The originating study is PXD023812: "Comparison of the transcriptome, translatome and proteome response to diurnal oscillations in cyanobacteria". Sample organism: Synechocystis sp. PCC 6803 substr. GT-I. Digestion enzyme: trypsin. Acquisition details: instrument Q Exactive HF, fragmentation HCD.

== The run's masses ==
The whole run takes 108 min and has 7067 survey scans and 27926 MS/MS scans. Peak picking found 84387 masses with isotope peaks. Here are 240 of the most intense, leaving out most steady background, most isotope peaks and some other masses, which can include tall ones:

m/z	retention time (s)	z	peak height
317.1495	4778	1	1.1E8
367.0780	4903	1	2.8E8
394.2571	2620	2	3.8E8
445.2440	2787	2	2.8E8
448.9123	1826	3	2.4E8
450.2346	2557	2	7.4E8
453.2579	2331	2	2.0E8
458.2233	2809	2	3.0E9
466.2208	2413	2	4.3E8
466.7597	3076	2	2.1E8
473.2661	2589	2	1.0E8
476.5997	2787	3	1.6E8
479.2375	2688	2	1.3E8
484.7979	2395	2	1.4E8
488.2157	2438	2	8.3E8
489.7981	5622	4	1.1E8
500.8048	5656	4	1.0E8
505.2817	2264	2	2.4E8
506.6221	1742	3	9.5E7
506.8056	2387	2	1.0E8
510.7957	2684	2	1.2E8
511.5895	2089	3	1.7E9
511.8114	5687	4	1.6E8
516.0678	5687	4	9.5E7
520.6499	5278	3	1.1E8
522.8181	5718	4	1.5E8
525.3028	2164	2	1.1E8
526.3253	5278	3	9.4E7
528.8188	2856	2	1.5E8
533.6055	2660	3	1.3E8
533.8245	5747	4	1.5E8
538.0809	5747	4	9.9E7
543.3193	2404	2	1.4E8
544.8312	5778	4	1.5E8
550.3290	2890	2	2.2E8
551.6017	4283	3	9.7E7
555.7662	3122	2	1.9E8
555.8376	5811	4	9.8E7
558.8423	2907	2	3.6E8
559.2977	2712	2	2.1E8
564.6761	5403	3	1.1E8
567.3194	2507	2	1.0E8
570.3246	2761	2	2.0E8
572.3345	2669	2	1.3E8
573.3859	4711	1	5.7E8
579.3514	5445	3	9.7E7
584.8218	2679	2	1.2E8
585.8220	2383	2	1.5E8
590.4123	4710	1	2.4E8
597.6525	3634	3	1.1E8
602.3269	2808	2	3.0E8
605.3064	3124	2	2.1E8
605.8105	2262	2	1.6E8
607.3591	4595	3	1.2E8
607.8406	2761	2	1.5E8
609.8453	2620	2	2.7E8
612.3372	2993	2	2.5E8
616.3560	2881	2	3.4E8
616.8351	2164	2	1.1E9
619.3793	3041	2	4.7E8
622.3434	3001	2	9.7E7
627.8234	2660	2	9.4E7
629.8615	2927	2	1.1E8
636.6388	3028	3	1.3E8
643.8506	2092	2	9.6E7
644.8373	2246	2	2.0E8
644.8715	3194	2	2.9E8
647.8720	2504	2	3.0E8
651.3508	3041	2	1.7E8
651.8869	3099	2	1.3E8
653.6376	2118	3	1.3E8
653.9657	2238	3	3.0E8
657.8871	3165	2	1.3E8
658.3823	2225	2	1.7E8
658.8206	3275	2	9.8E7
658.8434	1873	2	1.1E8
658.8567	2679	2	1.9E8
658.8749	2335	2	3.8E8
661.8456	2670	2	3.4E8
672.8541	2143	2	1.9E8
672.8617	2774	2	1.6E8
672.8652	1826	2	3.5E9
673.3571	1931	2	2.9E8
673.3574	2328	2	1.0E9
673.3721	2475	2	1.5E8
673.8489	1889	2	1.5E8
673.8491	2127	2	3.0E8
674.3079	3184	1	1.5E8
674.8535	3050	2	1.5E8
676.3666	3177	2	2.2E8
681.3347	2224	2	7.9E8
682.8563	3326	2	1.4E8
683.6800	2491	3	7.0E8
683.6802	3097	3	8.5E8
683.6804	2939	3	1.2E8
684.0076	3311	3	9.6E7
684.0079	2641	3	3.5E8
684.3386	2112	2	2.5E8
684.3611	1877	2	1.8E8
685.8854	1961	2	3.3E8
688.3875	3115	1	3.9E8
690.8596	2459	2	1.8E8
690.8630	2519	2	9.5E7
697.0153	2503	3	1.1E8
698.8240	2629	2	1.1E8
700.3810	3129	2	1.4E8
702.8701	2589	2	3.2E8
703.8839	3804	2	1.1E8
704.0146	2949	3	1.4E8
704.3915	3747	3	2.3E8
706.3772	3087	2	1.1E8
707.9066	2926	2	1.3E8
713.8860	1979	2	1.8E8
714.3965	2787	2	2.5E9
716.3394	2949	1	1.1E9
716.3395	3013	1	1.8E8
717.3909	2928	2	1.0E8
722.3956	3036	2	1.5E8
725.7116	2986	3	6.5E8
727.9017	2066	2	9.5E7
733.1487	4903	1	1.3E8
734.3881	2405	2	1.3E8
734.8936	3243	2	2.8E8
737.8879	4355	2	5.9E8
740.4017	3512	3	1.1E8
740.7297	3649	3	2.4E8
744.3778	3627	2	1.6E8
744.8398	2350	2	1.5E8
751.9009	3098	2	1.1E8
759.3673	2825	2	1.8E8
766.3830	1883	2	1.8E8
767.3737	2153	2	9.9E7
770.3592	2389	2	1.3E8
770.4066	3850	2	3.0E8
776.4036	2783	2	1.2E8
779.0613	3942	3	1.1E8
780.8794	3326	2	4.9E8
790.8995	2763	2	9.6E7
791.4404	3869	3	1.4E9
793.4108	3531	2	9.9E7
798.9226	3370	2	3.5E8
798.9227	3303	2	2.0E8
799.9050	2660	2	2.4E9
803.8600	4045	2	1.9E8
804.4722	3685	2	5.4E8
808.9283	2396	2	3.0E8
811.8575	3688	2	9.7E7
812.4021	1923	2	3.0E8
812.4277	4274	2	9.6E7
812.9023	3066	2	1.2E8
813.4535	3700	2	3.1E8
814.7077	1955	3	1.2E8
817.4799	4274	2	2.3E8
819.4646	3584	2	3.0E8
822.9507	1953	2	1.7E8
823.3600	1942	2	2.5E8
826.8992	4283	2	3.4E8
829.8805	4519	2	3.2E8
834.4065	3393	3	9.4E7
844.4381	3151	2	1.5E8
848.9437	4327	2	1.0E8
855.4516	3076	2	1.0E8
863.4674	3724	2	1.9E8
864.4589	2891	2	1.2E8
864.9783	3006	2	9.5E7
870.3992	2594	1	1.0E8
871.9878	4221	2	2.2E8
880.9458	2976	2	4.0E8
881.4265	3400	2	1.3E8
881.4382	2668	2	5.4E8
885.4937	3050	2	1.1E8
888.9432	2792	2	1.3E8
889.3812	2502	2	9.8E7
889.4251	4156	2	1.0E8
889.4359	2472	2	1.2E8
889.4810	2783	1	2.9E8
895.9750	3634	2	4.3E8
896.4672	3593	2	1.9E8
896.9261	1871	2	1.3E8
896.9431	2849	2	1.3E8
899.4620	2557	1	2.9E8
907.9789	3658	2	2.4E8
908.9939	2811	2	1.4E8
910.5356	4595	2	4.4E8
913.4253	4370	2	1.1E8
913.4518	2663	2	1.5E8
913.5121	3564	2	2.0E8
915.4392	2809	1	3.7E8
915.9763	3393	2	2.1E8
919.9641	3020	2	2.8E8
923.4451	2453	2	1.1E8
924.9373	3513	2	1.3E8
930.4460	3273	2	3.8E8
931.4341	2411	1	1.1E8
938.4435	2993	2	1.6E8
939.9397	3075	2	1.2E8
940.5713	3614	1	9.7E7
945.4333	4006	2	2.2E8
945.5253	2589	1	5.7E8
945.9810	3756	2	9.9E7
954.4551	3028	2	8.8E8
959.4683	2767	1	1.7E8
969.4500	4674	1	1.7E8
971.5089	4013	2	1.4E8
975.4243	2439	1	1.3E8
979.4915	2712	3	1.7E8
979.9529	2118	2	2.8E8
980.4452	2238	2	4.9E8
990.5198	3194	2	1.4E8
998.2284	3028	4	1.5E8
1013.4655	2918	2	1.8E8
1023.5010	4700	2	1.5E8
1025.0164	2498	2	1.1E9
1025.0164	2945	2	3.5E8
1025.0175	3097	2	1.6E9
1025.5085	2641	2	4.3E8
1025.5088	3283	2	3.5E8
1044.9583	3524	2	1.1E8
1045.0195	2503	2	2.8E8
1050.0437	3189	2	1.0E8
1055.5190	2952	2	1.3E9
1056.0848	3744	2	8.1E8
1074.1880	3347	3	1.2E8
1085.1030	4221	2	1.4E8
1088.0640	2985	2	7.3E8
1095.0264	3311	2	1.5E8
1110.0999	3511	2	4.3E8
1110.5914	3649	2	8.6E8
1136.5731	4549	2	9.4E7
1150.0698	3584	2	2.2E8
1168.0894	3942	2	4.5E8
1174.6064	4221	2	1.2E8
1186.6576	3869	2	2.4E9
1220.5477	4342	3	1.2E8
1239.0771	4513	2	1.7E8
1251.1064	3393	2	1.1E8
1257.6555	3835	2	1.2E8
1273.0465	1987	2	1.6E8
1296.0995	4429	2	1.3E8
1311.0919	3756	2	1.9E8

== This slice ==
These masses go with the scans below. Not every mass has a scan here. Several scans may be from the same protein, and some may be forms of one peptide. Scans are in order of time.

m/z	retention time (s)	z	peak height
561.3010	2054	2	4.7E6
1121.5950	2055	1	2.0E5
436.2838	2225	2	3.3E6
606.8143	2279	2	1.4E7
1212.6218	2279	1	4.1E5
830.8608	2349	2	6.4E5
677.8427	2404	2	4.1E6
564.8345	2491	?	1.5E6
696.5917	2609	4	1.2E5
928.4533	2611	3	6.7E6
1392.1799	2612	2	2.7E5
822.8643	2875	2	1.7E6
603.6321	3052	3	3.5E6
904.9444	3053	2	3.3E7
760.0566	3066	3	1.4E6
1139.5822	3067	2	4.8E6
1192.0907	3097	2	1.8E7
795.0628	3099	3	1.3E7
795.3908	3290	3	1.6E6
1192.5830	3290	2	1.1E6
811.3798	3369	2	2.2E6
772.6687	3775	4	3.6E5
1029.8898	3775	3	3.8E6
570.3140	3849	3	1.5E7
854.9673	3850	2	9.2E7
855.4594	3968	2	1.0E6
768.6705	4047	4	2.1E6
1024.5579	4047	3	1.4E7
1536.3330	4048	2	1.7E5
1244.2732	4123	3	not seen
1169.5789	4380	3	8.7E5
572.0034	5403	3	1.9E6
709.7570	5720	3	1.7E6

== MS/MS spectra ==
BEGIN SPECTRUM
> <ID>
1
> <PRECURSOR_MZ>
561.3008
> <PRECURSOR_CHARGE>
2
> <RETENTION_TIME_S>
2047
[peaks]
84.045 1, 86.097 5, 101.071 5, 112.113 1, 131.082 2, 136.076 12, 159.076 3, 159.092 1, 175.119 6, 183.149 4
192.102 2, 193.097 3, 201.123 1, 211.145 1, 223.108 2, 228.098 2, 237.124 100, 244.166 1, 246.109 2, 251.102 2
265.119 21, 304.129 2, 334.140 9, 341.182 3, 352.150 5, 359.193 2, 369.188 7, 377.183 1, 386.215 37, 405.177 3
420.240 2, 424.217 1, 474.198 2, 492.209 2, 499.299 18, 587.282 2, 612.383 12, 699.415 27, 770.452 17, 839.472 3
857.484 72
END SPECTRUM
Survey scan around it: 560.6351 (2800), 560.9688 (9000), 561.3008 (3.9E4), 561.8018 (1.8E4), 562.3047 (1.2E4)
Candidate: TYSASLIPNR (secure, 99%)
Annotation: 86.097 -> L/I immonium, 131.082 -> internal SA-CO, 136.076 -> Y immonium, 159.076 -> internal SA, 175.119 -> y1, 183.149 -> internal IP-CO, 201.123 -> internal SL, 211.145 -> internal IP, 223.108 -> internal YS-CO, 228.098 -> internal SAS-H2O, 237.124 -> a2, 246.109 -> internal SAS, 251.102 -> internal YS, 265.119 -> b2, 334.140 -> b3-H2O, 352.150 -> b3, 359.193 -> internal SASL, 369.188 -> y3-NH3, 386.215 -> y3, 405.177 -> b4-H2O, 420.240 -> y8-H2O 2+, 492.209 -> b5-H2O, 499.299 -> y4, 612.383 -> y5, 699.415 -> y6, 770.452 -> y7, 839.472 -> y8-H2O, 857.484 -> y8

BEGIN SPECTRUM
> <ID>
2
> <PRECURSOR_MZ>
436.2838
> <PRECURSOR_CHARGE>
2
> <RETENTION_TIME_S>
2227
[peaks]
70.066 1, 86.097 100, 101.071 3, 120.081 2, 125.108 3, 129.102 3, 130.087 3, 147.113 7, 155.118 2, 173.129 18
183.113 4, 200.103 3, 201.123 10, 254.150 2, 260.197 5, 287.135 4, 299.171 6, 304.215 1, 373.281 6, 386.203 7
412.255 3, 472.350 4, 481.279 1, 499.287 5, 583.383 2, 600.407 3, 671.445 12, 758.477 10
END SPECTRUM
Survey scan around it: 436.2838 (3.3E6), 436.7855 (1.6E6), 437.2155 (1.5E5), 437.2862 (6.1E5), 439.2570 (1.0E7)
Candidate: LSAQVLLK (secure, 99%)
Annotation: 86.097 -> L/I immonium, 101.071 -> Q immonium, 129.102 -> y1-H2O, 130.087 -> y1-NH3, 147.113 -> y1, 173.129 -> a2, 183.113 -> b2-H2O, 200.103 -> internal AQ, 201.123 -> b2, 254.150 -> b3-H2O, 260.197 -> y2, 287.135 -> internal SAQ, 299.171 -> internal AQV, 373.281 -> y3, 386.203 -> internal SAQV, 412.255 -> internal AQVL, 472.350 -> y4, 481.279 -> b5-H2O, 499.287 -> b5, 583.383 -> y5-NH3, 600.407 -> y5, 671.445 -> y6, 758.477 -> y7

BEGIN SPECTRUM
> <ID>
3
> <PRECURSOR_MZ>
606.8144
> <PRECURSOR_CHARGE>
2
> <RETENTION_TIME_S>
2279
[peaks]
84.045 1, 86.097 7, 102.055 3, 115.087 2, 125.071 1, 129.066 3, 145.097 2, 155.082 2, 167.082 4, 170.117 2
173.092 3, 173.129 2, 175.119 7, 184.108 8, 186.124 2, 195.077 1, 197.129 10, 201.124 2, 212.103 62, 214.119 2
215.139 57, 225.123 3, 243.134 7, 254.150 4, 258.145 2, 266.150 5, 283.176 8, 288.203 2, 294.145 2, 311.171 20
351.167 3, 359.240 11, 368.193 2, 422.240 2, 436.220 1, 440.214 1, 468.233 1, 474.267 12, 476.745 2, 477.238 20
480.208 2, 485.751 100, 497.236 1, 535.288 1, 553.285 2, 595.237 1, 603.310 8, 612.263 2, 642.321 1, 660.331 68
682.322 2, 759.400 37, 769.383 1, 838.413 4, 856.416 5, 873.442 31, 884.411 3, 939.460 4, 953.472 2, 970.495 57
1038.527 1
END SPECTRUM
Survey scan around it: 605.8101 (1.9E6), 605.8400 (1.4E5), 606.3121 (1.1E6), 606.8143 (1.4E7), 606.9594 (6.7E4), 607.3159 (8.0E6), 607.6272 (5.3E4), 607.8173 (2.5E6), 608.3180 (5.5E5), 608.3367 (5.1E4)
Candidate: EIPNVGEDALR (secure, 99%)
Annotation: 84.045 -> E-H2O immonium, 86.097 -> L/I immonium, 102.055 -> a1, 175.119 -> y1, 184.108 -> internal PN-CO, 186.124 -> internal NV-CO, 212.103 -> internal PN, 214.119 -> internal NV, 215.139 -> a2, 225.123 -> b2-H2O, 243.134 -> b2, 288.203 -> y2, 311.171 -> internal PNV, 359.240 -> y3, 368.193 -> internal PNVG, 436.220 -> b4-H2O, 474.267 -> y4, 476.745 -> y9-H2O 2+, 477.238 -> y9-NH3 2+, 485.751 -> y9 2+, 497.236 -> internal PNVGE, 535.288 -> b5-H2O, 603.310 -> y5, 612.263 -> internal PNVGED, 642.321 -> y6-H2O, 660.331 -> y6, 759.400 -> y7, 856.416 -> y8-NH3, 873.442 -> y8, 953.472 -> y9-NH3, 970.495 -> y9
Looks chimeric with: ATVTGVEMFQK (2+, m/z 605.81): 173.092 -> b2, 422.240 -> y3, 682.322 -> y5, 838.413 -> y7, 939.460 -> y8, 1038.527 -> y9

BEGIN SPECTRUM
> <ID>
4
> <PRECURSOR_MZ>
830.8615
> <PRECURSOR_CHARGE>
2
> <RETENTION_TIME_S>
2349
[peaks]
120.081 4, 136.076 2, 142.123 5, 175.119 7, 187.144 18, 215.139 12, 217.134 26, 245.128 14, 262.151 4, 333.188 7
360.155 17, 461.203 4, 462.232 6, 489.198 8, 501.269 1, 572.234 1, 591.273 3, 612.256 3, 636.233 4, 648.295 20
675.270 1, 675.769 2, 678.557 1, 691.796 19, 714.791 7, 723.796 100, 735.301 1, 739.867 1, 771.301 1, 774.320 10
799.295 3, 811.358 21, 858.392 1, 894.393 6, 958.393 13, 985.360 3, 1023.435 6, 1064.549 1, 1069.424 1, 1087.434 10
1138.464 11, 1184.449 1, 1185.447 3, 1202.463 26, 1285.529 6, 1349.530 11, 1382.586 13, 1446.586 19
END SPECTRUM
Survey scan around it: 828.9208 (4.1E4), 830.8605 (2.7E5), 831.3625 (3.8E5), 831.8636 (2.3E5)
Candidate: ITPFDEM(ox)YGEEASR (secure, 99%)
Annotation: 120.081 -> F immonium, 136.076 -> Y immonium, 175.119 -> y1, 187.144 -> a2, 215.139 -> b2, 217.134 -> internal PF-CO, 245.128 -> internal PF, 262.151 -> y2, 333.188 -> y3, 360.155 -> internal PFD, 461.203 -> internal TPFD, 462.232 -> y4, 489.198 -> internal PFDE, 591.273 -> y5, 636.233 -> internal PFDEM(ox), 648.295 -> y6, 675.270 -> y11 2+, 691.796 -> y12-CH4SO 2+, 714.791 -> y12-H2O 2+, 723.796 -> y12 2+, 774.320 -> y13 2+, 799.295 -> internal PFDEM(ox)Y, 811.358 -> y7, 894.393 -> y8-CH4SO, 958.393 -> y8, 1023.435 -> y9-CH4SO, 1069.424 -> y9-H2O, 1087.434 -> y9, 1138.464 -> y10-CH4SO, 1184.449 -> y10-H2O, 1185.447 -> y10-NH3, 1202.463 -> y10, 1285.529 -> y11-CH4SO, 1349.530 -> y11, 1382.586 -> y12-CH4SO, 1446.586 -> y12

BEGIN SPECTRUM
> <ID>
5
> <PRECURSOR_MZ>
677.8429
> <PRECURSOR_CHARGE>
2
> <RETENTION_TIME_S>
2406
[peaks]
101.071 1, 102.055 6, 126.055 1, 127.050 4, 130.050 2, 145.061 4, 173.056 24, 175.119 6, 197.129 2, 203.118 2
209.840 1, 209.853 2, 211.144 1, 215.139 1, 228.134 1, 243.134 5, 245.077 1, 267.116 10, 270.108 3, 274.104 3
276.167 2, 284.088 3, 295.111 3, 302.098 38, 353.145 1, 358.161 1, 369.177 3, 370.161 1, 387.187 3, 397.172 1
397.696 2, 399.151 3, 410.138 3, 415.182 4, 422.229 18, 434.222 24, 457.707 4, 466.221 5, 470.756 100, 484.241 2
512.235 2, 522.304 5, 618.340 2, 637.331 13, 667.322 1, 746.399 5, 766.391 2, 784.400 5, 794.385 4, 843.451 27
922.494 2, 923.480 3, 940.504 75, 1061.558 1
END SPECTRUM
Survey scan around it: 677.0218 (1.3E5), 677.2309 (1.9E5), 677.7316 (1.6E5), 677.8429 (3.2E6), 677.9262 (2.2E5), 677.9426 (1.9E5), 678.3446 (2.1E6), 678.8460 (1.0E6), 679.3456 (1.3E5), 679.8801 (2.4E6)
Candidate: GDELPPGANMVVR (secure, 99%)
Annotation: 102.055 -> E immonium, 145.061 -> a2, 173.056 -> b2, 175.119 -> y1, 211.144 -> internal LP, 215.139 -> internal EL-CO, 243.134 -> internal EL, 245.077 -> internal DE, 274.104 -> a3, 284.088 -> b3-H2O, 302.098 -> b3, 358.161 -> internal DEL, 387.187 -> a4, 397.172 -> b4-H2O, 415.182 -> b4, 422.229 -> y8 2+, 470.756 -> y9 2+, 484.241 -> a5, 512.235 -> b5, 618.340 -> y5, 746.399 -> y7, 843.451 -> y8, 923.480 -> y9-NH3, 940.504 -> y9

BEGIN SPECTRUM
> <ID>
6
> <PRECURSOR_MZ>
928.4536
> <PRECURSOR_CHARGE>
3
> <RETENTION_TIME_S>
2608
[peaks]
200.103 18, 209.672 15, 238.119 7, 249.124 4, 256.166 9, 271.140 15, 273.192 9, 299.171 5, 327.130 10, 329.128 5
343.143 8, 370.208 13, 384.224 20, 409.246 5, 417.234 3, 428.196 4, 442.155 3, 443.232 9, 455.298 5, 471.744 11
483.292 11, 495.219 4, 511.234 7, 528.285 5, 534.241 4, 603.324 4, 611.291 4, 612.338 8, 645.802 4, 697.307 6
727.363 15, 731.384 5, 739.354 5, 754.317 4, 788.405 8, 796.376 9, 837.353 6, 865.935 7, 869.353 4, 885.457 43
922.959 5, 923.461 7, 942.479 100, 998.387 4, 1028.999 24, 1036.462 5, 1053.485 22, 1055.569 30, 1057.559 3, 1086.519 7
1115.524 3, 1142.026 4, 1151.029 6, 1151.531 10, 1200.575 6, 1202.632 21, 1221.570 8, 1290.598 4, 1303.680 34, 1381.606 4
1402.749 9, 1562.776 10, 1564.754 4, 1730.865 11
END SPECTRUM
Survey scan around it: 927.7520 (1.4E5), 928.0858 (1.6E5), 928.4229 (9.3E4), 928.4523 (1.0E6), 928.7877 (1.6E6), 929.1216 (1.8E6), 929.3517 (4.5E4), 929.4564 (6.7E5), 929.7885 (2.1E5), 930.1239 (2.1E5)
Candidate: IAAQVEDPDNPAC(cam)VTFIGPGGAGHYVK (secure, 99%)
Annotation: 200.103 -> internal AQ, 249.124 -> internal TF, 256.166 -> b3, 271.140 -> internal AAQ, 299.171 -> internal AQV, 327.130 -> internal PDN, 329.128 -> internal PAC(cam), 370.208 -> internal AAQV, 384.224 -> b4, 409.246 -> y3, 428.196 -> internal PAC(cam)V, 442.155 -> internal DPDN, 443.232 -> y9 2+, 455.298 -> a5, 471.744 -> y10 2+, 483.292 -> b5, 495.219 -> internal PDNPA, 528.285 -> y11 2+, 603.324 -> y5, 612.338 -> b6, 727.363 -> b7, 731.384 -> y7, 788.405 -> y8, 865.935 -> y17 2+, 885.457 -> y9, 922.959 -> y18 2+, 923.461 -> y18 2+ isotope, 942.479 -> y10, 1028.999 -> y20 2+, 1036.462 -> b10-NH3, 1053.485 -> b10, 1055.569 -> y11, 1086.519 -> y21 2+, 1142.026 -> y22-H2O 2+, 1151.029 -> y22 2+, 1151.531 -> y22 2+ isotope, 1200.575 -> y23 2+, 1202.632 -> y12, 1221.570 -> b12, 1303.680 -> y13, 1381.606 -> b13, 1402.749 -> y14, 1562.776 -> y15, 1730.865 -> y17

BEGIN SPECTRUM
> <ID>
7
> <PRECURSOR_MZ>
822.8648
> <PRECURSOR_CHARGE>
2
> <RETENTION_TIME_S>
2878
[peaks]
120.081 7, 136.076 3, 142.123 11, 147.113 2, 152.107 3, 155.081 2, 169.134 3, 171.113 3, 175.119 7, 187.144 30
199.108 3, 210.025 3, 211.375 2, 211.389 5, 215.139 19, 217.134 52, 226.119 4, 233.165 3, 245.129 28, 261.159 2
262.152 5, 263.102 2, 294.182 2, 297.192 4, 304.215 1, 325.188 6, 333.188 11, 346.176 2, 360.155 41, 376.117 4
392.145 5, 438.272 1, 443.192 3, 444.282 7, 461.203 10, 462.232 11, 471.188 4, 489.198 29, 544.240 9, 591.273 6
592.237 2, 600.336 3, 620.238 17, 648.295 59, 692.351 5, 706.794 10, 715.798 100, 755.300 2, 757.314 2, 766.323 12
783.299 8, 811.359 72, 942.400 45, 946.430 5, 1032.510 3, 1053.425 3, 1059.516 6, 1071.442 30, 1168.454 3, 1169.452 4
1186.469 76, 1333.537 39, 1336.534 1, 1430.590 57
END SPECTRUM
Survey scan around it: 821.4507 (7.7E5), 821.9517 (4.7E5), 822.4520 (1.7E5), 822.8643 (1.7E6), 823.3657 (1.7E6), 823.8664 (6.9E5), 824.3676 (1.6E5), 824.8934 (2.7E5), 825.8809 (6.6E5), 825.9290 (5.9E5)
Against scan 4, the neutral mass is about 15.99 Da lighter. The peaks in common include that scan's b2, y1, y2, y3, y4, y5, y6 and y7. Shifted by that mass: scan 4's y8 to 942.400, y9 to 1071.442, y10 to 1186.469, y11 to 1333.537, y12 to 1430.590.
Candidate: ITPFDEMYGEEASR (secure, 99%)
Annotation: 120.081 -> F immonium, 136.076 -> Y immonium, 171.113 -> internal TP-CO, 175.119 -> y1, 187.144 -> a2, 199.108 -> internal TP, 215.139 -> b2, 217.134 -> internal PF-CO, 245.129 -> internal PF, 262.152 -> y2, 263.102 -> internal FD, 294.182 -> b3-H2O, 333.188 -> y3, 346.176 -> internal TPF, 360.155 -> internal PFD, 376.117 -> internal DEM, 392.145 -> internal FDE, 461.203 -> internal TPFD, 462.232 -> y4, 489.198 -> internal PFDE, 591.273 -> y5, 620.238 -> internal PFDEM, 648.295 -> y6, 706.794 -> y12-H2O 2+, 715.798 -> y12 2+, 757.314 -> y13-H2O 2+, 766.323 -> y13 2+, 783.299 -> internal PFDEMY, 811.359 -> y7, 942.400 -> y8, 1053.425 -> y9-H2O, 1071.442 -> y9, 1168.454 -> y10-H2O, 1169.452 -> y10-NH3, 1186.469 -> y10, 1333.537 -> y11, 1430.590 -> y12

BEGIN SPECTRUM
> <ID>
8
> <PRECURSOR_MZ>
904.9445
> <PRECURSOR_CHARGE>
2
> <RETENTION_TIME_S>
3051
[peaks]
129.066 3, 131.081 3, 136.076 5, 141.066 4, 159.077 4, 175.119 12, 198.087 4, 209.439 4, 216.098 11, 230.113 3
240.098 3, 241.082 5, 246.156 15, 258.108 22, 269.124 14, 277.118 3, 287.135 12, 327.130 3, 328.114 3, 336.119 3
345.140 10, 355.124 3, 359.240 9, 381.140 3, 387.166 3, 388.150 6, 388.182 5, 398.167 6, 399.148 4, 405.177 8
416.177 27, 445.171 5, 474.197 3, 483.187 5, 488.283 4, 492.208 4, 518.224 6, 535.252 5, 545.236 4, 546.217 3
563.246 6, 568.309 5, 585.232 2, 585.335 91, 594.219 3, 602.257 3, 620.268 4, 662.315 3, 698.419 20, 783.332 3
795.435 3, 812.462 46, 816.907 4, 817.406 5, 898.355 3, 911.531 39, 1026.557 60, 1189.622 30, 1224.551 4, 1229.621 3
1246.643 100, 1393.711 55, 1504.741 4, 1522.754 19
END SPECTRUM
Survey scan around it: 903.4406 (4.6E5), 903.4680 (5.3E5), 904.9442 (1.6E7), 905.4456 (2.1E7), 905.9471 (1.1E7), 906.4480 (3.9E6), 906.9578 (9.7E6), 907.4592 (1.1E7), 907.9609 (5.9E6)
Candidate: ASQEFGYDVNLPEIAR (secure, 99%)
Annotation: 131.081 -> a2, 136.076 -> Y immonium, 141.066 -> b2-H2O, 159.077 -> b2, 175.119 -> y1, 198.087 -> internal SQ-H2O, 216.098 -> internal SQ, 230.113 -> internal QE-CO, 240.098 -> internal QE-H2O, 246.156 -> y2, 258.108 -> internal QE, 269.124 -> b3-H2O, 277.118 -> internal EF, 287.135 -> b3, 327.130 -> internal SQE-H2O, 336.119 -> internal GYD, 345.140 -> internal SQE, 359.240 -> y3, 387.166 -> internal QEF-H2O, 388.182 -> a4, 398.167 -> b4-H2O, 399.148 -> b4-NH3, 405.177 -> internal QEF, 416.177 -> b4, 483.187 -> internal FGYD, 488.283 -> y4, 492.208 -> internal SQEF, 535.252 -> a5, 545.236 -> b5-H2O, 546.217 -> b5-NH3, 563.246 -> b5, 568.309 -> y5-NH3, 585.335 -> y5, 602.257 -> b6-H2O, 620.268 -> b6, 698.419 -> y6, 783.332 -> b7, 795.435 -> y7-NH3, 812.462 -> y7, 816.907 -> y14-H2O 2+, 817.406 -> y14-H2O 2+ isotope, 898.355 -> b8, 911.531 -> y8, 1026.557 -> y9, 1189.622 -> y10, 1224.551 -> b11, 1229.621 -> y11-NH3, 1246.643 -> y11, 1393.711 -> y12, 1504.741 -> y13-H2O, 1522.754 -> y13

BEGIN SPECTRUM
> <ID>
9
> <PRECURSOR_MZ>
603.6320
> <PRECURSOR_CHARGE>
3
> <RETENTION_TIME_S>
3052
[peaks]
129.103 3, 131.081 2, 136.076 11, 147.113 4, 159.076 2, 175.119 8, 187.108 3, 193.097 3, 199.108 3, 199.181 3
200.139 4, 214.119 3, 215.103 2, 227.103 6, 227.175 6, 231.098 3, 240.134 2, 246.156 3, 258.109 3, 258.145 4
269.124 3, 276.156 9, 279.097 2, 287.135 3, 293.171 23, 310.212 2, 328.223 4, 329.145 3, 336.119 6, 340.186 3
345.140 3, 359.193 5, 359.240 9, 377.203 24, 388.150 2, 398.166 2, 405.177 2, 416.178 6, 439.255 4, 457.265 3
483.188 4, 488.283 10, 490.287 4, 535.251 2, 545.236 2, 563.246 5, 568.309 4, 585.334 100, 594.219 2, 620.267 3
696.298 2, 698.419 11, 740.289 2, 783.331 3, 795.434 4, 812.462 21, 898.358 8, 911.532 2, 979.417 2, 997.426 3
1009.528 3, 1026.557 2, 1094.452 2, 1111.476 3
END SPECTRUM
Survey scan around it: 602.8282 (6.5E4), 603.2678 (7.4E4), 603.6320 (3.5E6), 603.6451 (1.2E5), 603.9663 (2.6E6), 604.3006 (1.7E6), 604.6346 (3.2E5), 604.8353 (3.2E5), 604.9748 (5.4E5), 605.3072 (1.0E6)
The same neutral mass as scan 8, in a different charge state and at about the same time. The peaks in common include that scan's y2, y3, y4, y5, y6, y7, y8 and y9.
Candidate: ASQEFGYDVNLPEIAR (secure, 99%)
Annotation: 131.081 -> a2, 136.076 -> Y immonium, 159.076 -> b2, 175.119 -> y1, 187.108 -> internal DV-CO, 199.108 -> internal PE-CO, 214.119 -> internal VN, 215.103 -> internal DV, 227.103 -> internal PE, 246.156 -> y2, 258.109 -> internal QE, 269.124 -> b3-H2O, 279.097 -> internal YD, 287.135 -> b3, 293.171 -> y5 2+, 329.145 -> internal DVN, 336.119 -> internal GYD, 340.186 -> internal LPE, 345.140 -> internal SQE, 359.240 -> y3, 398.166 -> b4-H2O, 405.177 -> internal QEF, 416.178 -> b4, 483.188 -> internal FGYD, 488.283 -> y4, 535.251 -> a5, 545.236 -> b5-H2O, 563.246 -> b5, 568.309 -> y5-NH3, 585.334 -> y5, 620.267 -> b6, 698.419 -> y6, 783.331 -> b7, 795.434 -> y7-NH3, 812.462 -> y7, 898.358 -> b8, 911.532 -> y8, 979.417 -> b9-H2O, 997.426 -> b9, 1009.528 -> y9-NH3, 1026.557 -> y9, 1094.452 -> b10-NH3, 1111.476 -> b10

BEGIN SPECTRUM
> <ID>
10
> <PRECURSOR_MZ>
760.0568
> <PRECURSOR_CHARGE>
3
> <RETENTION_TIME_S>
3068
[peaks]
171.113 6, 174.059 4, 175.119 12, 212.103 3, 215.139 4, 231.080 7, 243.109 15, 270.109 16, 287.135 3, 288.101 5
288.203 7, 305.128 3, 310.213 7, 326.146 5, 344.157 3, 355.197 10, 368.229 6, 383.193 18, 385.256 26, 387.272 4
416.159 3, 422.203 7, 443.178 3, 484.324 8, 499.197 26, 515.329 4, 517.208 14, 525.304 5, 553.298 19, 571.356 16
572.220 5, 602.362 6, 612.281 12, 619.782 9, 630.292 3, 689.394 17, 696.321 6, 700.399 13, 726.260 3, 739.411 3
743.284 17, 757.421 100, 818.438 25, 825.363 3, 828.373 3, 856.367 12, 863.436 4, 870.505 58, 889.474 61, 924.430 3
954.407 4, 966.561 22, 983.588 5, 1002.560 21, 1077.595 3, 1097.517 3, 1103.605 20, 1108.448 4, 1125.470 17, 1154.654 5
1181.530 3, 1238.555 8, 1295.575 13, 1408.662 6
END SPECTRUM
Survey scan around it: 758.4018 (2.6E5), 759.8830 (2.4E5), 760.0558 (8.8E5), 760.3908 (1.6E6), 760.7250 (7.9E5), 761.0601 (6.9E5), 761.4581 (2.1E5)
Candidate: VAPGDIPTDEEGNIIGESVPIR (secure, 99%)
Annotation: 171.113 -> b2, 175.119 -> y1, 270.109 -> internal PGD, 288.203 -> y2, 310.213 -> internal VPI, 368.229 -> y3-NH3, 383.193 -> internal PGDI, 385.256 -> y3, 422.203 -> b5-H2O, 443.178 -> internal PTDE, 484.324 -> y4, 525.304 -> a6, 553.298 -> b6, 571.356 -> y5, 572.220 -> internal PTDEE, 700.399 -> y6, 739.411 -> y7-H2O, 757.421 -> y7, 863.436 -> y16 2+, 870.505 -> y8, 966.561 -> y9-NH3, 983.588 -> y9, 1154.654 -> y11, 1181.530 -> b12, 1295.575 -> b13, 1408.662 -> b14

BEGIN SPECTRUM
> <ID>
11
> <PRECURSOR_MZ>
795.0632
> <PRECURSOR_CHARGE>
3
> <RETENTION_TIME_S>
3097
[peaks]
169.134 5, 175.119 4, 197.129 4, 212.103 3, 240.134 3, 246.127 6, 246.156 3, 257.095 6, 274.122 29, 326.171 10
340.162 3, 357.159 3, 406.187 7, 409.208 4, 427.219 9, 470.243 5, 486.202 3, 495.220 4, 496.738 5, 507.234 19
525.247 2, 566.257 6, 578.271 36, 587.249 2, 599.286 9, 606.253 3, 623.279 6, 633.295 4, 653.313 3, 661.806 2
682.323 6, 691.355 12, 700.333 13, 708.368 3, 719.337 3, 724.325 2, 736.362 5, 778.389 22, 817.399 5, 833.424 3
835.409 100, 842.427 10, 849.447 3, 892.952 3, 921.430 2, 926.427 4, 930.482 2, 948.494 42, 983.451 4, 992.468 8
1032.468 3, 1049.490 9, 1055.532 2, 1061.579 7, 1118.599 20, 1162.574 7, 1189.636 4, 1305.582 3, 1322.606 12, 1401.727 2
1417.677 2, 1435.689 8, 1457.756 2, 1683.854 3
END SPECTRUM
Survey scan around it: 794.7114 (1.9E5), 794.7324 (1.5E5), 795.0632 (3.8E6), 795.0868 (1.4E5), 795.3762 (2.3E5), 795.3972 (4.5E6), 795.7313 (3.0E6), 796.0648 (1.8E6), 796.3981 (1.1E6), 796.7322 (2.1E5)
Candidate: IC(cam)PVETPEGPNAGLIGSLATC(cam)AR (secure, 99%)
Annotation: 169.134 -> internal PV-CO, 175.119 -> y1, 197.129 -> internal PV, 212.103 -> internal PN, 246.127 -> a2, 246.156 -> y2, 274.122 -> b2, 326.171 -> internal PVE, 340.162 -> internal GPNA, 357.159 -> internal C(cam)PV, 406.187 -> y3, 427.219 -> internal PVET, 470.243 -> b4, 486.202 -> internal C(cam)PVE, 495.220 -> internal PEGPN, 507.234 -> y4, 566.257 -> internal PEGPNA, 578.271 -> y5, 599.286 -> b5, 653.313 -> internal PVETPE, 682.323 -> b6-H2O, 691.355 -> y6, 700.333 -> b6, 778.389 -> y7, 817.399 -> y8-H2O, 833.424 -> y17-H2O 2+, 835.409 -> y8, 842.427 -> y17 2+, 892.952 -> y18 2+, 926.427 -> b8, 930.482 -> y9-H2O, 948.494 -> y9, 983.451 -> b9, 1055.532 -> y21 2+, 1061.579 -> y10, 1118.599 -> y11, 1189.636 -> y12, 1305.582 -> b13-NH3, 1322.606 -> b13, 1417.677 -> b14-H2O, 1435.689 -> b14, 1457.756 -> y15, 1683.854 -> y17

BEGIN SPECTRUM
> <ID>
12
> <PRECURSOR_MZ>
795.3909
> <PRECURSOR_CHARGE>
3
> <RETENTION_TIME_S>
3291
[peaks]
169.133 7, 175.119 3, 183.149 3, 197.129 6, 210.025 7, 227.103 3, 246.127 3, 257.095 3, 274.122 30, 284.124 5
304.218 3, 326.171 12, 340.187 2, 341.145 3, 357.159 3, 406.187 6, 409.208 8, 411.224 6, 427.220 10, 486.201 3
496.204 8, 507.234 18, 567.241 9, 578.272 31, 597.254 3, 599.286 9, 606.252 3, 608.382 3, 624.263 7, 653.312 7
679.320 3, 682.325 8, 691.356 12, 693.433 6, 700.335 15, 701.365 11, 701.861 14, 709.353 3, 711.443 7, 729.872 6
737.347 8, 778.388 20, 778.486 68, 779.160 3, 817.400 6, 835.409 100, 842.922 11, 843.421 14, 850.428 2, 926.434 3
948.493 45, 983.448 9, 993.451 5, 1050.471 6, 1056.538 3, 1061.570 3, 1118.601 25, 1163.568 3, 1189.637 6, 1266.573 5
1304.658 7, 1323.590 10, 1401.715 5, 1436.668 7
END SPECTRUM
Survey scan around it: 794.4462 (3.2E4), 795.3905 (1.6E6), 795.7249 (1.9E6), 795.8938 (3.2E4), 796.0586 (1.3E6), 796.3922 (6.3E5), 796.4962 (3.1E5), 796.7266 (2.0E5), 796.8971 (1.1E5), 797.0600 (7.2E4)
Compared with scan 11, this peptide measures about 0.98 Da heavier. The peaks in common include scan 11's y5, y6, y7, y8, y9, y10, y11 and y12. Shifted by that mass, divided by the ion's charge: scan 11's b13 to 1323.590, b14 to 1436.668, y17 2+ to 842.922.
Candidate: IC(cam)PVETPEGPN(deam)AGLIGSLATC(cam)AR (secure, 99%)
Annotation: 169.133 -> internal PV-CO, 175.119 -> y1, 197.129 -> internal PV, 227.103 -> internal PE, 246.127 -> a2, 274.122 -> b2, 284.124 -> internal PEG, 326.171 -> internal PVE, 341.145 -> internal GPN(deam)A, 357.159 -> internal C(cam)PV, 406.187 -> y3, 427.220 -> internal PVET, 486.201 -> internal C(cam)PVE, 496.204 -> internal PEGPN(deam), 507.234 -> y4, 567.241 -> internal PEGPN(deam)A, 578.272 -> y5, 599.286 -> b5, 653.312 -> internal PVETPE, 682.325 -> b6-H2O, 691.356 -> y6, 700.335 -> b6, 701.365 -> y14 2+, 701.861 -> y14 2+ isotope, 729.872 -> y15 2+, 778.388 -> y7, 817.400 -> y8-H2O, 835.409 -> y8, 842.922 -> y17 2+, 843.421 -> y17 2+ isotope, 926.434 -> b8, 948.493 -> y9, 983.448 -> b9, 1061.570 -> y10, 1118.601 -> y11, 1189.637 -> y12, 1266.573 -> b12, 1304.658 -> y13, 1323.590 -> b13, 1401.715 -> y14, 1436.668 -> b14

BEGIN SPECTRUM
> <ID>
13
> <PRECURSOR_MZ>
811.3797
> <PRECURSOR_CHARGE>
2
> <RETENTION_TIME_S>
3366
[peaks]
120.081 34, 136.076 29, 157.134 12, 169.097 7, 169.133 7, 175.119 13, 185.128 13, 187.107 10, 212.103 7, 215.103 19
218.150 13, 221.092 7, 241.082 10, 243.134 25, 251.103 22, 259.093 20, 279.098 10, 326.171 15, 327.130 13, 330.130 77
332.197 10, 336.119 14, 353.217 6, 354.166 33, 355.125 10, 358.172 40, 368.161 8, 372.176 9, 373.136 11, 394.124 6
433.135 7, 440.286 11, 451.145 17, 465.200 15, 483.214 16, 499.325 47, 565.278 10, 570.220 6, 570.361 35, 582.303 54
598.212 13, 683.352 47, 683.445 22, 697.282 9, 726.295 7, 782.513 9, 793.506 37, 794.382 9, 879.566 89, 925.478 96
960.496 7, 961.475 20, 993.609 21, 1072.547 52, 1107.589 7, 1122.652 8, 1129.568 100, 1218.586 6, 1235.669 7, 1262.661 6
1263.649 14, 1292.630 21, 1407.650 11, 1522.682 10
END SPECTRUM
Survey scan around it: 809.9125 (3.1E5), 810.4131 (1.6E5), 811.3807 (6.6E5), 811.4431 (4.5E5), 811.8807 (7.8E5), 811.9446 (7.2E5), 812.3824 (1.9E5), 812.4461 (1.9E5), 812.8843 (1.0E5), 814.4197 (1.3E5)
Candidate: VN(deam)DYGFIETPYFR (secure, 99%)
Annotation: 120.081 -> F immonium, 136.076 -> Y immonium, 175.119 -> y1, 187.107 -> a2, 215.103 -> b2, 221.092 -> internal YG, 243.134 -> internal IE, 251.103 -> internal DY-CO, 279.098 -> internal DY, 330.130 -> b3, 336.119 -> internal DYG, 368.161 -> internal YGF, 394.124 -> internal N(deam)DY, 451.145 -> internal N(deam)DYG, 582.303 -> y4, 683.352 -> y5, 697.282 -> b6, 794.382 -> y6-H2O, 925.478 -> y7, 1072.547 -> y8, 1129.568 -> y9, 1292.630 -> y10, 1407.650 -> y11, 1522.682 -> y12

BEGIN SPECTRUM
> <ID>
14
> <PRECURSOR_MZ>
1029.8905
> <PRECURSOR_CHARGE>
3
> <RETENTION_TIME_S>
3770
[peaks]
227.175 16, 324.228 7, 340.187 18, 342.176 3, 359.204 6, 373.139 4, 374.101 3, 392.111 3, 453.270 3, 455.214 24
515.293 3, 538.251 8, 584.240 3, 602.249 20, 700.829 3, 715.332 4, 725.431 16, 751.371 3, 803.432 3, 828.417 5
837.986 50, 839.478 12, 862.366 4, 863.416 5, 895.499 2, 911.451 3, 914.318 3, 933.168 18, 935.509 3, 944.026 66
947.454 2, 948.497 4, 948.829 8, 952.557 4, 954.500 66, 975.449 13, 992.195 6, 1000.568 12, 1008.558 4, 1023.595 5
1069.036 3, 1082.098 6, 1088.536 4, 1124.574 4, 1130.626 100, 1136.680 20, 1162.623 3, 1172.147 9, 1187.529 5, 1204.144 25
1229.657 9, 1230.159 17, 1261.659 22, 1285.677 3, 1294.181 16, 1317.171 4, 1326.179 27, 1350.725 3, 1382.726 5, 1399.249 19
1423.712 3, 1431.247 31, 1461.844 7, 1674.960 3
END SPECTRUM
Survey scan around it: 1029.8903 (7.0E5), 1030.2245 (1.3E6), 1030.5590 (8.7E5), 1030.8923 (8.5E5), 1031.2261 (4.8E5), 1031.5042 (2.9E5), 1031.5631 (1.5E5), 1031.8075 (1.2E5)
Candidate: ILPIEDM(ox)PYLPDGRPIDIALNPLGVPSR (secure, 99%)
Annotation: 227.175 -> b2, 324.228 -> b3, 340.187 -> internal PIE, 342.176 -> y3-NH3, 359.204 -> y3, 374.101 -> internal EDM(ox)-H2O, 392.111 -> internal EDM(ox), 453.270 -> internal LPIE, 455.214 -> internal PIED, 515.293 -> y5, 602.249 -> internal PIEDM(ox), 725.431 -> y7, 828.417 -> b7, 837.986 -> y16 2+, 839.478 -> y8, 895.499 -> y17 2+, 935.509 -> y18-NH3 2+, 944.026 -> y18 2+, 952.557 -> y9, 954.500 -> y26 3+, 992.195 -> y27 3+, 1000.568 -> y19 2+, 1008.558 -> prec-CH4SO 3+, 1023.595 -> y10, 1082.098 -> y20 2+, 1088.536 -> b9, 1130.626 -> y21 2+, 1136.680 -> y11, 1172.147 -> y22-CH4SO 2+, 1204.144 -> y22 2+, 1229.657 -> y23-CH4SO 2+, 1230.159 -> y23-CH4SO 2+ isotope, 1261.659 -> y23 2+, 1294.181 -> y24-CH4SO 2+, 1317.171 -> y24-H2O 2+, 1326.179 -> y24 2+, 1350.725 -> y25-CH4SO 2+, 1382.726 -> y25 2+, 1399.249 -> y26-CH4SO 2+, 1431.247 -> y26 2+, 1461.844 -> y14, 1674.960 -> y16

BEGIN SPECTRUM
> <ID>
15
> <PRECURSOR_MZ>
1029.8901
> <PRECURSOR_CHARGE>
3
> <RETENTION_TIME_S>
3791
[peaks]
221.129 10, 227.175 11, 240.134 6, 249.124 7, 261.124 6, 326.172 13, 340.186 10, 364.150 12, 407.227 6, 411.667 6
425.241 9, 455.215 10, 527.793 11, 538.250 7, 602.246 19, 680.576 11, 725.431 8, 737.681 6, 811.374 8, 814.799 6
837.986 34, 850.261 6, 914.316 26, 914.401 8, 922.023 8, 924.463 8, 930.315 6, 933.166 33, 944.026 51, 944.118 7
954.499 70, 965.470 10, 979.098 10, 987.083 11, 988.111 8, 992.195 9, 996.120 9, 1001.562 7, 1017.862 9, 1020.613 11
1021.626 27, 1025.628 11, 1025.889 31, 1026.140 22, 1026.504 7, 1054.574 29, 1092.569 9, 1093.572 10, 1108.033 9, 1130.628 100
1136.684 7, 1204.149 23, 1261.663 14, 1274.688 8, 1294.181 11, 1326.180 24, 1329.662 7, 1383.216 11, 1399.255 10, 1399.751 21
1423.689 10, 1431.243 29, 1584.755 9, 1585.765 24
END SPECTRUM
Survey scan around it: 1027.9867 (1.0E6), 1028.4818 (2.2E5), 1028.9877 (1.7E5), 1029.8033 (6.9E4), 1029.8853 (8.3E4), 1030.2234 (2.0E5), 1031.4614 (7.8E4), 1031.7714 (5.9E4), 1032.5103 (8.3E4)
The same precursor as scan 14 and at about the same time. Shared peaks include that scan's y18 2+, y21 2+, y22 2+, y23 2+, y24 2+, y26 2+, y26 3+ and y27 3+.
Candidate: ILPIEDM(ox)PYLPDGRPIDIALNPLGVPSR (probable, 90%)
Annotation: 221.129 -> y4-NH3 2+, 227.175 -> b2, 326.172 -> internal LPD, 340.186 -> internal PIE, 455.215 -> internal PIED, 602.246 -> internal PIEDM(ox), 725.431 -> y7, 837.986 -> y16 2+, 944.026 -> y18 2+, 954.499 -> y26 3+, 992.195 -> y27 3+, 1130.628 -> y21 2+, 1136.684 -> y11, 1204.149 -> y22 2+, 1261.663 -> y23 2+, 1294.181 -> y24-CH4SO 2+, 1326.180 -> y24 2+, 1399.255 -> y26-CH4SO 2+, 1399.751 -> y26-CH4SO 2+ isotope, 1431.243 -> y26 2+

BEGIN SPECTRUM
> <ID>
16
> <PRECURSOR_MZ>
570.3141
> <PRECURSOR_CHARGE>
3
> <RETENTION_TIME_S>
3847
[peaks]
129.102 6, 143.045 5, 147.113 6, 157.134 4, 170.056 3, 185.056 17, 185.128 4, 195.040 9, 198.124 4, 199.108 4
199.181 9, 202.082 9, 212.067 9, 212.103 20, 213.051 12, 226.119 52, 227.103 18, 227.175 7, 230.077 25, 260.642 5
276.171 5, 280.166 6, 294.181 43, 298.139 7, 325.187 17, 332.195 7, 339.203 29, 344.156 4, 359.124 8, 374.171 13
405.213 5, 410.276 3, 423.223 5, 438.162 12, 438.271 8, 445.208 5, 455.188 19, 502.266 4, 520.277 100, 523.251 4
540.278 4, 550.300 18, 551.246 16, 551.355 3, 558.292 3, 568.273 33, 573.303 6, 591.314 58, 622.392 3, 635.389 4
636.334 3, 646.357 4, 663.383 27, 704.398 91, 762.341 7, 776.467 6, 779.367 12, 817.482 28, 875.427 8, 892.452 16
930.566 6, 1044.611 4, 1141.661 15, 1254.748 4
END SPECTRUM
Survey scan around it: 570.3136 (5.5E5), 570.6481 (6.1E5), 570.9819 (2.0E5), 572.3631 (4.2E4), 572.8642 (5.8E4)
Candidate: DNPQLPNLLLAPEFK (secure, 99%)
Annotation: 129.102 -> y1-H2O, 147.113 -> y1, 157.134 -> internal LA-CO, 185.128 -> internal LA, 198.124 -> internal PQ-CO, 199.108 -> internal PE-CO, 199.181 -> internal LL-CO, 202.082 -> a2, 212.067 -> b2-H2O, 212.103 -> internal NP, 213.051 -> b2-NH3, 226.119 -> internal PQ, 227.103 -> internal PE, 227.175 -> internal LL, 230.077 -> b2, 260.642 -> y4 2+, 276.171 -> y2-H2O, 294.181 -> y2, 298.139 -> internal APE, 325.187 -> internal LPN, 339.203 -> internal PQL, 374.171 -> internal PEF, 405.213 -> y3-H2O, 423.223 -> y3, 438.162 -> b4-NH3, 438.271 -> internal LPNL, 445.208 -> internal APEF, 455.188 -> b4, 502.266 -> y4-H2O, 520.277 -> y4, 540.278 -> a5, 550.300 -> internal PQLPN, 551.246 -> b5-NH3, 551.355 -> internal PNLLL, 568.273 -> b5, 573.303 -> y5-H2O, 591.314 -> y5, 622.392 -> internal PNLLLA, 663.383 -> internal PQLPNL, 704.398 -> y6, 762.341 -> b7-NH3, 779.367 -> b7, 817.482 -> y7, 875.427 -> b8-NH3, 892.452 -> b8, 930.566 -> y8, 1044.611 -> y9, 1141.661 -> y10, 1254.748 -> y11

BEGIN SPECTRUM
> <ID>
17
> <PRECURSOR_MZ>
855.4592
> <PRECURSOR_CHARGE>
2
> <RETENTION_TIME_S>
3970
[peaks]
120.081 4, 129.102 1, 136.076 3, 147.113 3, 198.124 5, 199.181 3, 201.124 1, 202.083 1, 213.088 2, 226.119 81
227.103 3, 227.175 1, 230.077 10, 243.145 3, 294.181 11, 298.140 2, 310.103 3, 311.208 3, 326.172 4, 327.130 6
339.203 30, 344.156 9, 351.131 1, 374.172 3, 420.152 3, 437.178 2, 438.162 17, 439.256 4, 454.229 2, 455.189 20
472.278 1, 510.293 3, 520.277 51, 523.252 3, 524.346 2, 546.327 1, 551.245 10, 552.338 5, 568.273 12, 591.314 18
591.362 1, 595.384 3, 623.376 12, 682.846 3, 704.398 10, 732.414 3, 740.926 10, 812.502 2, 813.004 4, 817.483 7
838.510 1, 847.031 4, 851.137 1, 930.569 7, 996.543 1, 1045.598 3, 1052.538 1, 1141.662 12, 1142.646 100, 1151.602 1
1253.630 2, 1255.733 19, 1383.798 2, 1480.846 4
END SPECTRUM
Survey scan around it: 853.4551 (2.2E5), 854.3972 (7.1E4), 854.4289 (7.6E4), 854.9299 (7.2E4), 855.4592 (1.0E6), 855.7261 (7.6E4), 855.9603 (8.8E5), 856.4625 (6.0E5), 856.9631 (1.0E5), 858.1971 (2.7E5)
Relative to scan 16, this peptide measures about 0.98 Da heavier. Shared peaks include that scan's b5, y1, y2, y4, y5, y6, y7 and y8. Moved by the same mass: scan 16's y9 to 1045.598, y10 to 1142.646, y11 to 1255.733.
Candidate: DNPQLPN(deam)LLLAPEFK (secure, 99%)
Annotation: 120.081 -> F immonium, 129.102 -> y1-H2O, 147.113 -> y1, 198.124 -> internal PQ-CO, 199.181 -> internal LL-CO, 202.083 -> a2, 213.088 -> internal PN(deam), 226.119 -> internal PQ, 227.103 -> internal PE, 227.175 -> internal LL, 230.077 -> b2, 294.181 -> y2, 298.140 -> internal APE, 310.103 -> b3-NH3, 326.172 -> internal LPN(deam), 327.130 -> b3, 339.203 -> internal PQL, 374.172 -> internal PEF, 437.178 -> b4-H2O, 438.162 -> b4-NH3, 439.256 -> internal LPN(deam)L, 454.229 -> internal QLPN(deam), 455.189 -> b4, 520.277 -> y4, 551.245 -> b5-NH3, 552.338 -> internal PN(deam)LLL, 568.273 -> b5, 591.314 -> y5, 623.376 -> internal PN(deam)LLLA, 704.398 -> y6, 732.414 -> y13-NH3 2+, 740.926 -> y13 2+, 817.483 -> y7, 930.569 -> y8, 1045.598 -> y9, 1142.646 -> y10, 1255.733 -> y11, 1383.798 -> y12, 1480.846 -> y13

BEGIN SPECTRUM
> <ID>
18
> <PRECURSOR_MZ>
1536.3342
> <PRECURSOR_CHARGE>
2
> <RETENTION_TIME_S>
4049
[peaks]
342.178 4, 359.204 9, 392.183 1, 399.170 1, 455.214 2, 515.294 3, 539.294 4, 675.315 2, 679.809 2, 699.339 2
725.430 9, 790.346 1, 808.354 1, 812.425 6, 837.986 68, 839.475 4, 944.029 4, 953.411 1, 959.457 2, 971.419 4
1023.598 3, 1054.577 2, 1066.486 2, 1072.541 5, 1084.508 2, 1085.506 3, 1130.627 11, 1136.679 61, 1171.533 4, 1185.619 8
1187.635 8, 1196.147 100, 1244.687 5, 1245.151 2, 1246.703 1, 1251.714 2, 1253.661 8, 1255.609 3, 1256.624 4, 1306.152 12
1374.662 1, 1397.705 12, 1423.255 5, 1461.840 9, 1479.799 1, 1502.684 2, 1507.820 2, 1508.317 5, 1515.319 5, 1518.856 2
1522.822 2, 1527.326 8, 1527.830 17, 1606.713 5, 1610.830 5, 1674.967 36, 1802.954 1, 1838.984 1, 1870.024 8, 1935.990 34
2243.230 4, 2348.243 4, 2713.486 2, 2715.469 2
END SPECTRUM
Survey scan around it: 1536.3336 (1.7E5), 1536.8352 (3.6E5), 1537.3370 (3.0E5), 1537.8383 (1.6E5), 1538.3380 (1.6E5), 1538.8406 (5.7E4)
Against scan 15, this peptide measures about 15.99 Da lighter. Recurring here: scan 15's y7, y11, y16 2+, y18 2+ and y21 2+. Shifted by that mass, divided by the ion's charge: scan 15's y22 2+ to 1196.147, y23 2+ to 1253.661, y26 2+ to 1423.255.
Candidate: ILPIEDMPYLPDGRPIDIALNPLGVPSR (secure, 99%)
Annotation: 342.178 -> y3-NH3, 359.204 -> y3, 455.214 -> internal PIED, 515.294 -> y5, 725.430 -> y7, 812.425 -> b7, 837.986 -> y16 2+, 839.475 -> y8, 944.029 -> y18 2+, 1023.598 -> y10, 1072.541 -> b9, 1130.627 -> y21 2+, 1136.679 -> y11, 1185.619 -> b10, 1187.635 -> y22-NH3 2+, 1196.147 -> y22 2+, 1245.151 -> y23-NH3 2+, 1251.714 -> y12, 1253.661 -> y23 2+, 1397.705 -> b12, 1423.255 -> y26 2+, 1461.840 -> y14, 1479.799 -> y27 2+, 1527.326 -> prec-H2O 2+, 1527.830 -> prec-NH3 2+, 1610.830 -> b14, 1674.967 -> y16, 1802.954 -> b16-H2O, 1870.024 -> y18-NH3, 1935.990 -> b17, 2243.230 -> y21-NH3, 2713.486 -> b25

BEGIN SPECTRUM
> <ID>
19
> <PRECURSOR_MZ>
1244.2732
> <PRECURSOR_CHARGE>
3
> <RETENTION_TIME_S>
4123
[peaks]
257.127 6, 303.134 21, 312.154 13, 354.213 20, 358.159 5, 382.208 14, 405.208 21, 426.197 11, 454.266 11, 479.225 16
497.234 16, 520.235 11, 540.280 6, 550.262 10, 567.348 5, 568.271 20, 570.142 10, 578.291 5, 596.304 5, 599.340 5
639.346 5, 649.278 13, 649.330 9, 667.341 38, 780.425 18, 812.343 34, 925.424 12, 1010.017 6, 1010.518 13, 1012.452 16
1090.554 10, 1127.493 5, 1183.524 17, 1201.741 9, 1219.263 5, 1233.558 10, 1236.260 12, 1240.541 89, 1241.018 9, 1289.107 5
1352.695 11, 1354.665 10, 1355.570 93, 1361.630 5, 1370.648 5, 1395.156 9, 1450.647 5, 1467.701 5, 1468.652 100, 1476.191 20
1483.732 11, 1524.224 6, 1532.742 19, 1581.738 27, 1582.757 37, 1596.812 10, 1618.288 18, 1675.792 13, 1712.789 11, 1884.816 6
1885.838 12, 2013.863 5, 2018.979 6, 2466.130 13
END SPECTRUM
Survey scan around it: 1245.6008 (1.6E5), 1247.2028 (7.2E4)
Candidate: AGGPVDAVIN(deam)ELKPLLEEGDMIIDGGNSLYEDTER (probable, 85%)
Annotation: 312.154 -> internal PVD, 354.213 -> a5, 358.159 -> internal IN(deam)E, 382.208 -> b5, 405.208 -> y3, 479.225 -> b6-H2O, 497.234 -> b6, 520.235 -> y4, 540.280 -> a7, 550.262 -> b7-H2O, 568.271 -> b7, 639.346 -> a8, 649.278 -> y5, 649.330 -> b8-H2O, 667.341 -> b8, 780.425 -> b9, 812.343 -> y6, 925.424 -> y7, 1010.017 -> b20 2+, 1010.518 -> b20 2+ isotope, 1012.452 -> y8, 1183.524 -> y10, 1233.558 -> y22 2+, 1240.541 -> y11, 1289.107 -> y23-NH3 2+, 1355.570 -> y12, 1450.647 -> y13-H2O, 1468.652 -> y13, 1476.191 -> y26 2+, 1524.224 -> y27-NH3 2+, 1532.742 -> y27 2+, 1581.738 -> y14, 1712.789 -> y15, 1884.816 -> y17, 2013.863 -> y18, 2466.130 -> y22

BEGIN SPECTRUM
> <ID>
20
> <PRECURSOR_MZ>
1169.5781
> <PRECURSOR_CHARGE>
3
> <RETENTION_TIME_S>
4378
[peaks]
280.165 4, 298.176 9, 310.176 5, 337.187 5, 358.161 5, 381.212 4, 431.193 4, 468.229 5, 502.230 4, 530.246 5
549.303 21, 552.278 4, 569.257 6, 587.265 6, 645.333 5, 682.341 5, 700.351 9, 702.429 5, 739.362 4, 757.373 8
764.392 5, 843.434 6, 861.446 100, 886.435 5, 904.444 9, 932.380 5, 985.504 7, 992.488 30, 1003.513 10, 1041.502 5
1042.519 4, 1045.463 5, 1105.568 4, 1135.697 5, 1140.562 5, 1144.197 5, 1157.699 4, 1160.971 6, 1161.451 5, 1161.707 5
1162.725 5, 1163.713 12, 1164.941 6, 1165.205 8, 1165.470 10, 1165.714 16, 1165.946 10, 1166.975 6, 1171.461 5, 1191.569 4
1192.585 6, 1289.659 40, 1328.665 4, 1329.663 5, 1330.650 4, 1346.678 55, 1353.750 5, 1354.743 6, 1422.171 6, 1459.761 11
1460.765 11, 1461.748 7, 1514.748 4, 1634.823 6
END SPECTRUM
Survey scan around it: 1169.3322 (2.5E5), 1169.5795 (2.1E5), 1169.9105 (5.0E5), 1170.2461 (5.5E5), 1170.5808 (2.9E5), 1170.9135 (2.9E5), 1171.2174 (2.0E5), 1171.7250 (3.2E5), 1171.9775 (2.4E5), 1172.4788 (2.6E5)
Candidate: DLEATGLGFVGMGVSGGEEGALLGPSLMPGGTPAAYK (secure, 99%)
Annotation: 280.165 -> internal PSL-H2O, 298.176 -> internal PSL, 310.176 -> y2, 358.161 -> b3, 381.212 -> y3, 530.246 -> b5, 549.303 -> y5, 569.257 -> b6-H2O, 587.265 -> b6, 645.333 -> y13 2+, 682.341 -> b7-H2O, 700.351 -> b7, 739.362 -> b8-H2O, 757.373 -> b8, 764.392 -> y8, 843.434 -> y9-H2O, 861.446 -> y9, 886.435 -> b9-H2O, 904.444 -> b9, 985.504 -> b10-H2O, 992.488 -> y10, 1003.513 -> b10, 1042.519 -> b11-H2O, 1105.568 -> y11, 1191.569 -> b12, 1289.659 -> y13, 1328.665 -> y14-H2O, 1329.663 -> b14-H2O, 1346.678 -> y14, 1459.761 -> y15, 1460.765 -> y15 isotope

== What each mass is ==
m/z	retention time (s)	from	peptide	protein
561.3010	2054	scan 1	TYSASLIPNR	rpoB
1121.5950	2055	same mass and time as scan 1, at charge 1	TYSASLIPNR	rpoB
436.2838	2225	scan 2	LSAQVLLK	rpoB
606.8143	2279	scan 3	EIPNVGEDALR	rpoB
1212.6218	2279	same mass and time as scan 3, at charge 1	EIPNVGEDALR	rpoB
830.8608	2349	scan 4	ITPFDEM(ox)YGEEASR	rpoB
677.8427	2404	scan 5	GDELPPGANMVVR	rpoB
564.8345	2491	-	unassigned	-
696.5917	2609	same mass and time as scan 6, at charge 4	IAAQVEDPDNPAC(cam)VTFIGPGGAGHYVK	gnd
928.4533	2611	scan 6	IAAQVEDPDNPAC(cam)VTFIGPGGAGHYVK	gnd
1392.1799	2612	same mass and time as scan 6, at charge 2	IAAQVEDPDNPAC(cam)VTFIGPGGAGHYVK	gnd
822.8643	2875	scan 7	ITPFDEMYGEEASR	rpoB
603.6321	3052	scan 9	ASQEFGYDVNLPEIAR	gnd
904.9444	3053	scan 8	ASQEFGYDVNLPEIAR	gnd
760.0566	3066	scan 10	VAPGDIPTDEEGNIIGESVPIR	rpoB
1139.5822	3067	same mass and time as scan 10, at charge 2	VAPGDIPTDEEGNIIGESVPIR	rpoB
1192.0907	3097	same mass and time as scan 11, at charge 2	IC(cam)PVETPEGPNAGLIGSLATC(cam)AR	rpoB
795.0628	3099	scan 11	IC(cam)PVETPEGPNAGLIGSLATC(cam)AR	rpoB
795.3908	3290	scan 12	IC(cam)PVETPEGPN(deam)AGLIGSLATC(cam)AR	rpoB
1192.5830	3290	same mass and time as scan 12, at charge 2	IC(cam)PVETPEGPN(deam)AGLIGSLATC(cam)AR	rpoB
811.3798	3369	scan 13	VN(deam)DYGFIETPYFR	rpoB
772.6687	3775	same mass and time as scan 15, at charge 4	ILPIEDM(ox)PYLPDGRPIDIALNPLGVPSR	rpoB
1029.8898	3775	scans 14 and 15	ILPIEDM(ox)PYLPDGRPIDIALNPLGVPSR	rpoB
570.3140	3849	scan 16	DNPQLPNLLLAPEFK	gnd
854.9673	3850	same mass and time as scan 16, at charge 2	DNPQLPNLLLAPEFK	gnd
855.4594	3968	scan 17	DNPQLPN(deam)LLLAPEFK	gnd
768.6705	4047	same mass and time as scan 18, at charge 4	ILPIEDMPYLPDGRPIDIALNPLGVPSR	rpoB
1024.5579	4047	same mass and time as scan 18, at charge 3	ILPIEDMPYLPDGRPIDIALNPLGVPSR	rpoB
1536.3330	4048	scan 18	ILPIEDMPYLPDGRPIDIALNPLGVPSR	rpoB
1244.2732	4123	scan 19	AGGPVDAVIN(deam)ELKPLLEEGDMIIDGGNSLYEDTER	gnd
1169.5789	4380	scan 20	DLEATGLGFVGMGVSGGEEGALLGPSLMPGGTPAAYK	gnd
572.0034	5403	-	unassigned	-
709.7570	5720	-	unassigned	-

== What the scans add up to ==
- Scans 1, 2, 3, 4, 5, 7, 10, 11, 12, 13, 14, 15 and 18: 9 peptides of DNA-directed RNA polymerase subunit beta (rpoB, P77965). These scans cover residues 142-151, 175-182, 412-447, 472-493, 709-719, 795-807, 835-862 and 886-899 of its 1102 residues.
- Scans 6, 8, 9, 16, 17, 19 and 20: 5 peptides of 6-phosphogluconate dehydrogenase, decarboxylating (gnd, P52208). These scans cover residues 84-118, 122-158, 167-193, 355-370 and 392-406 of its 482 residues.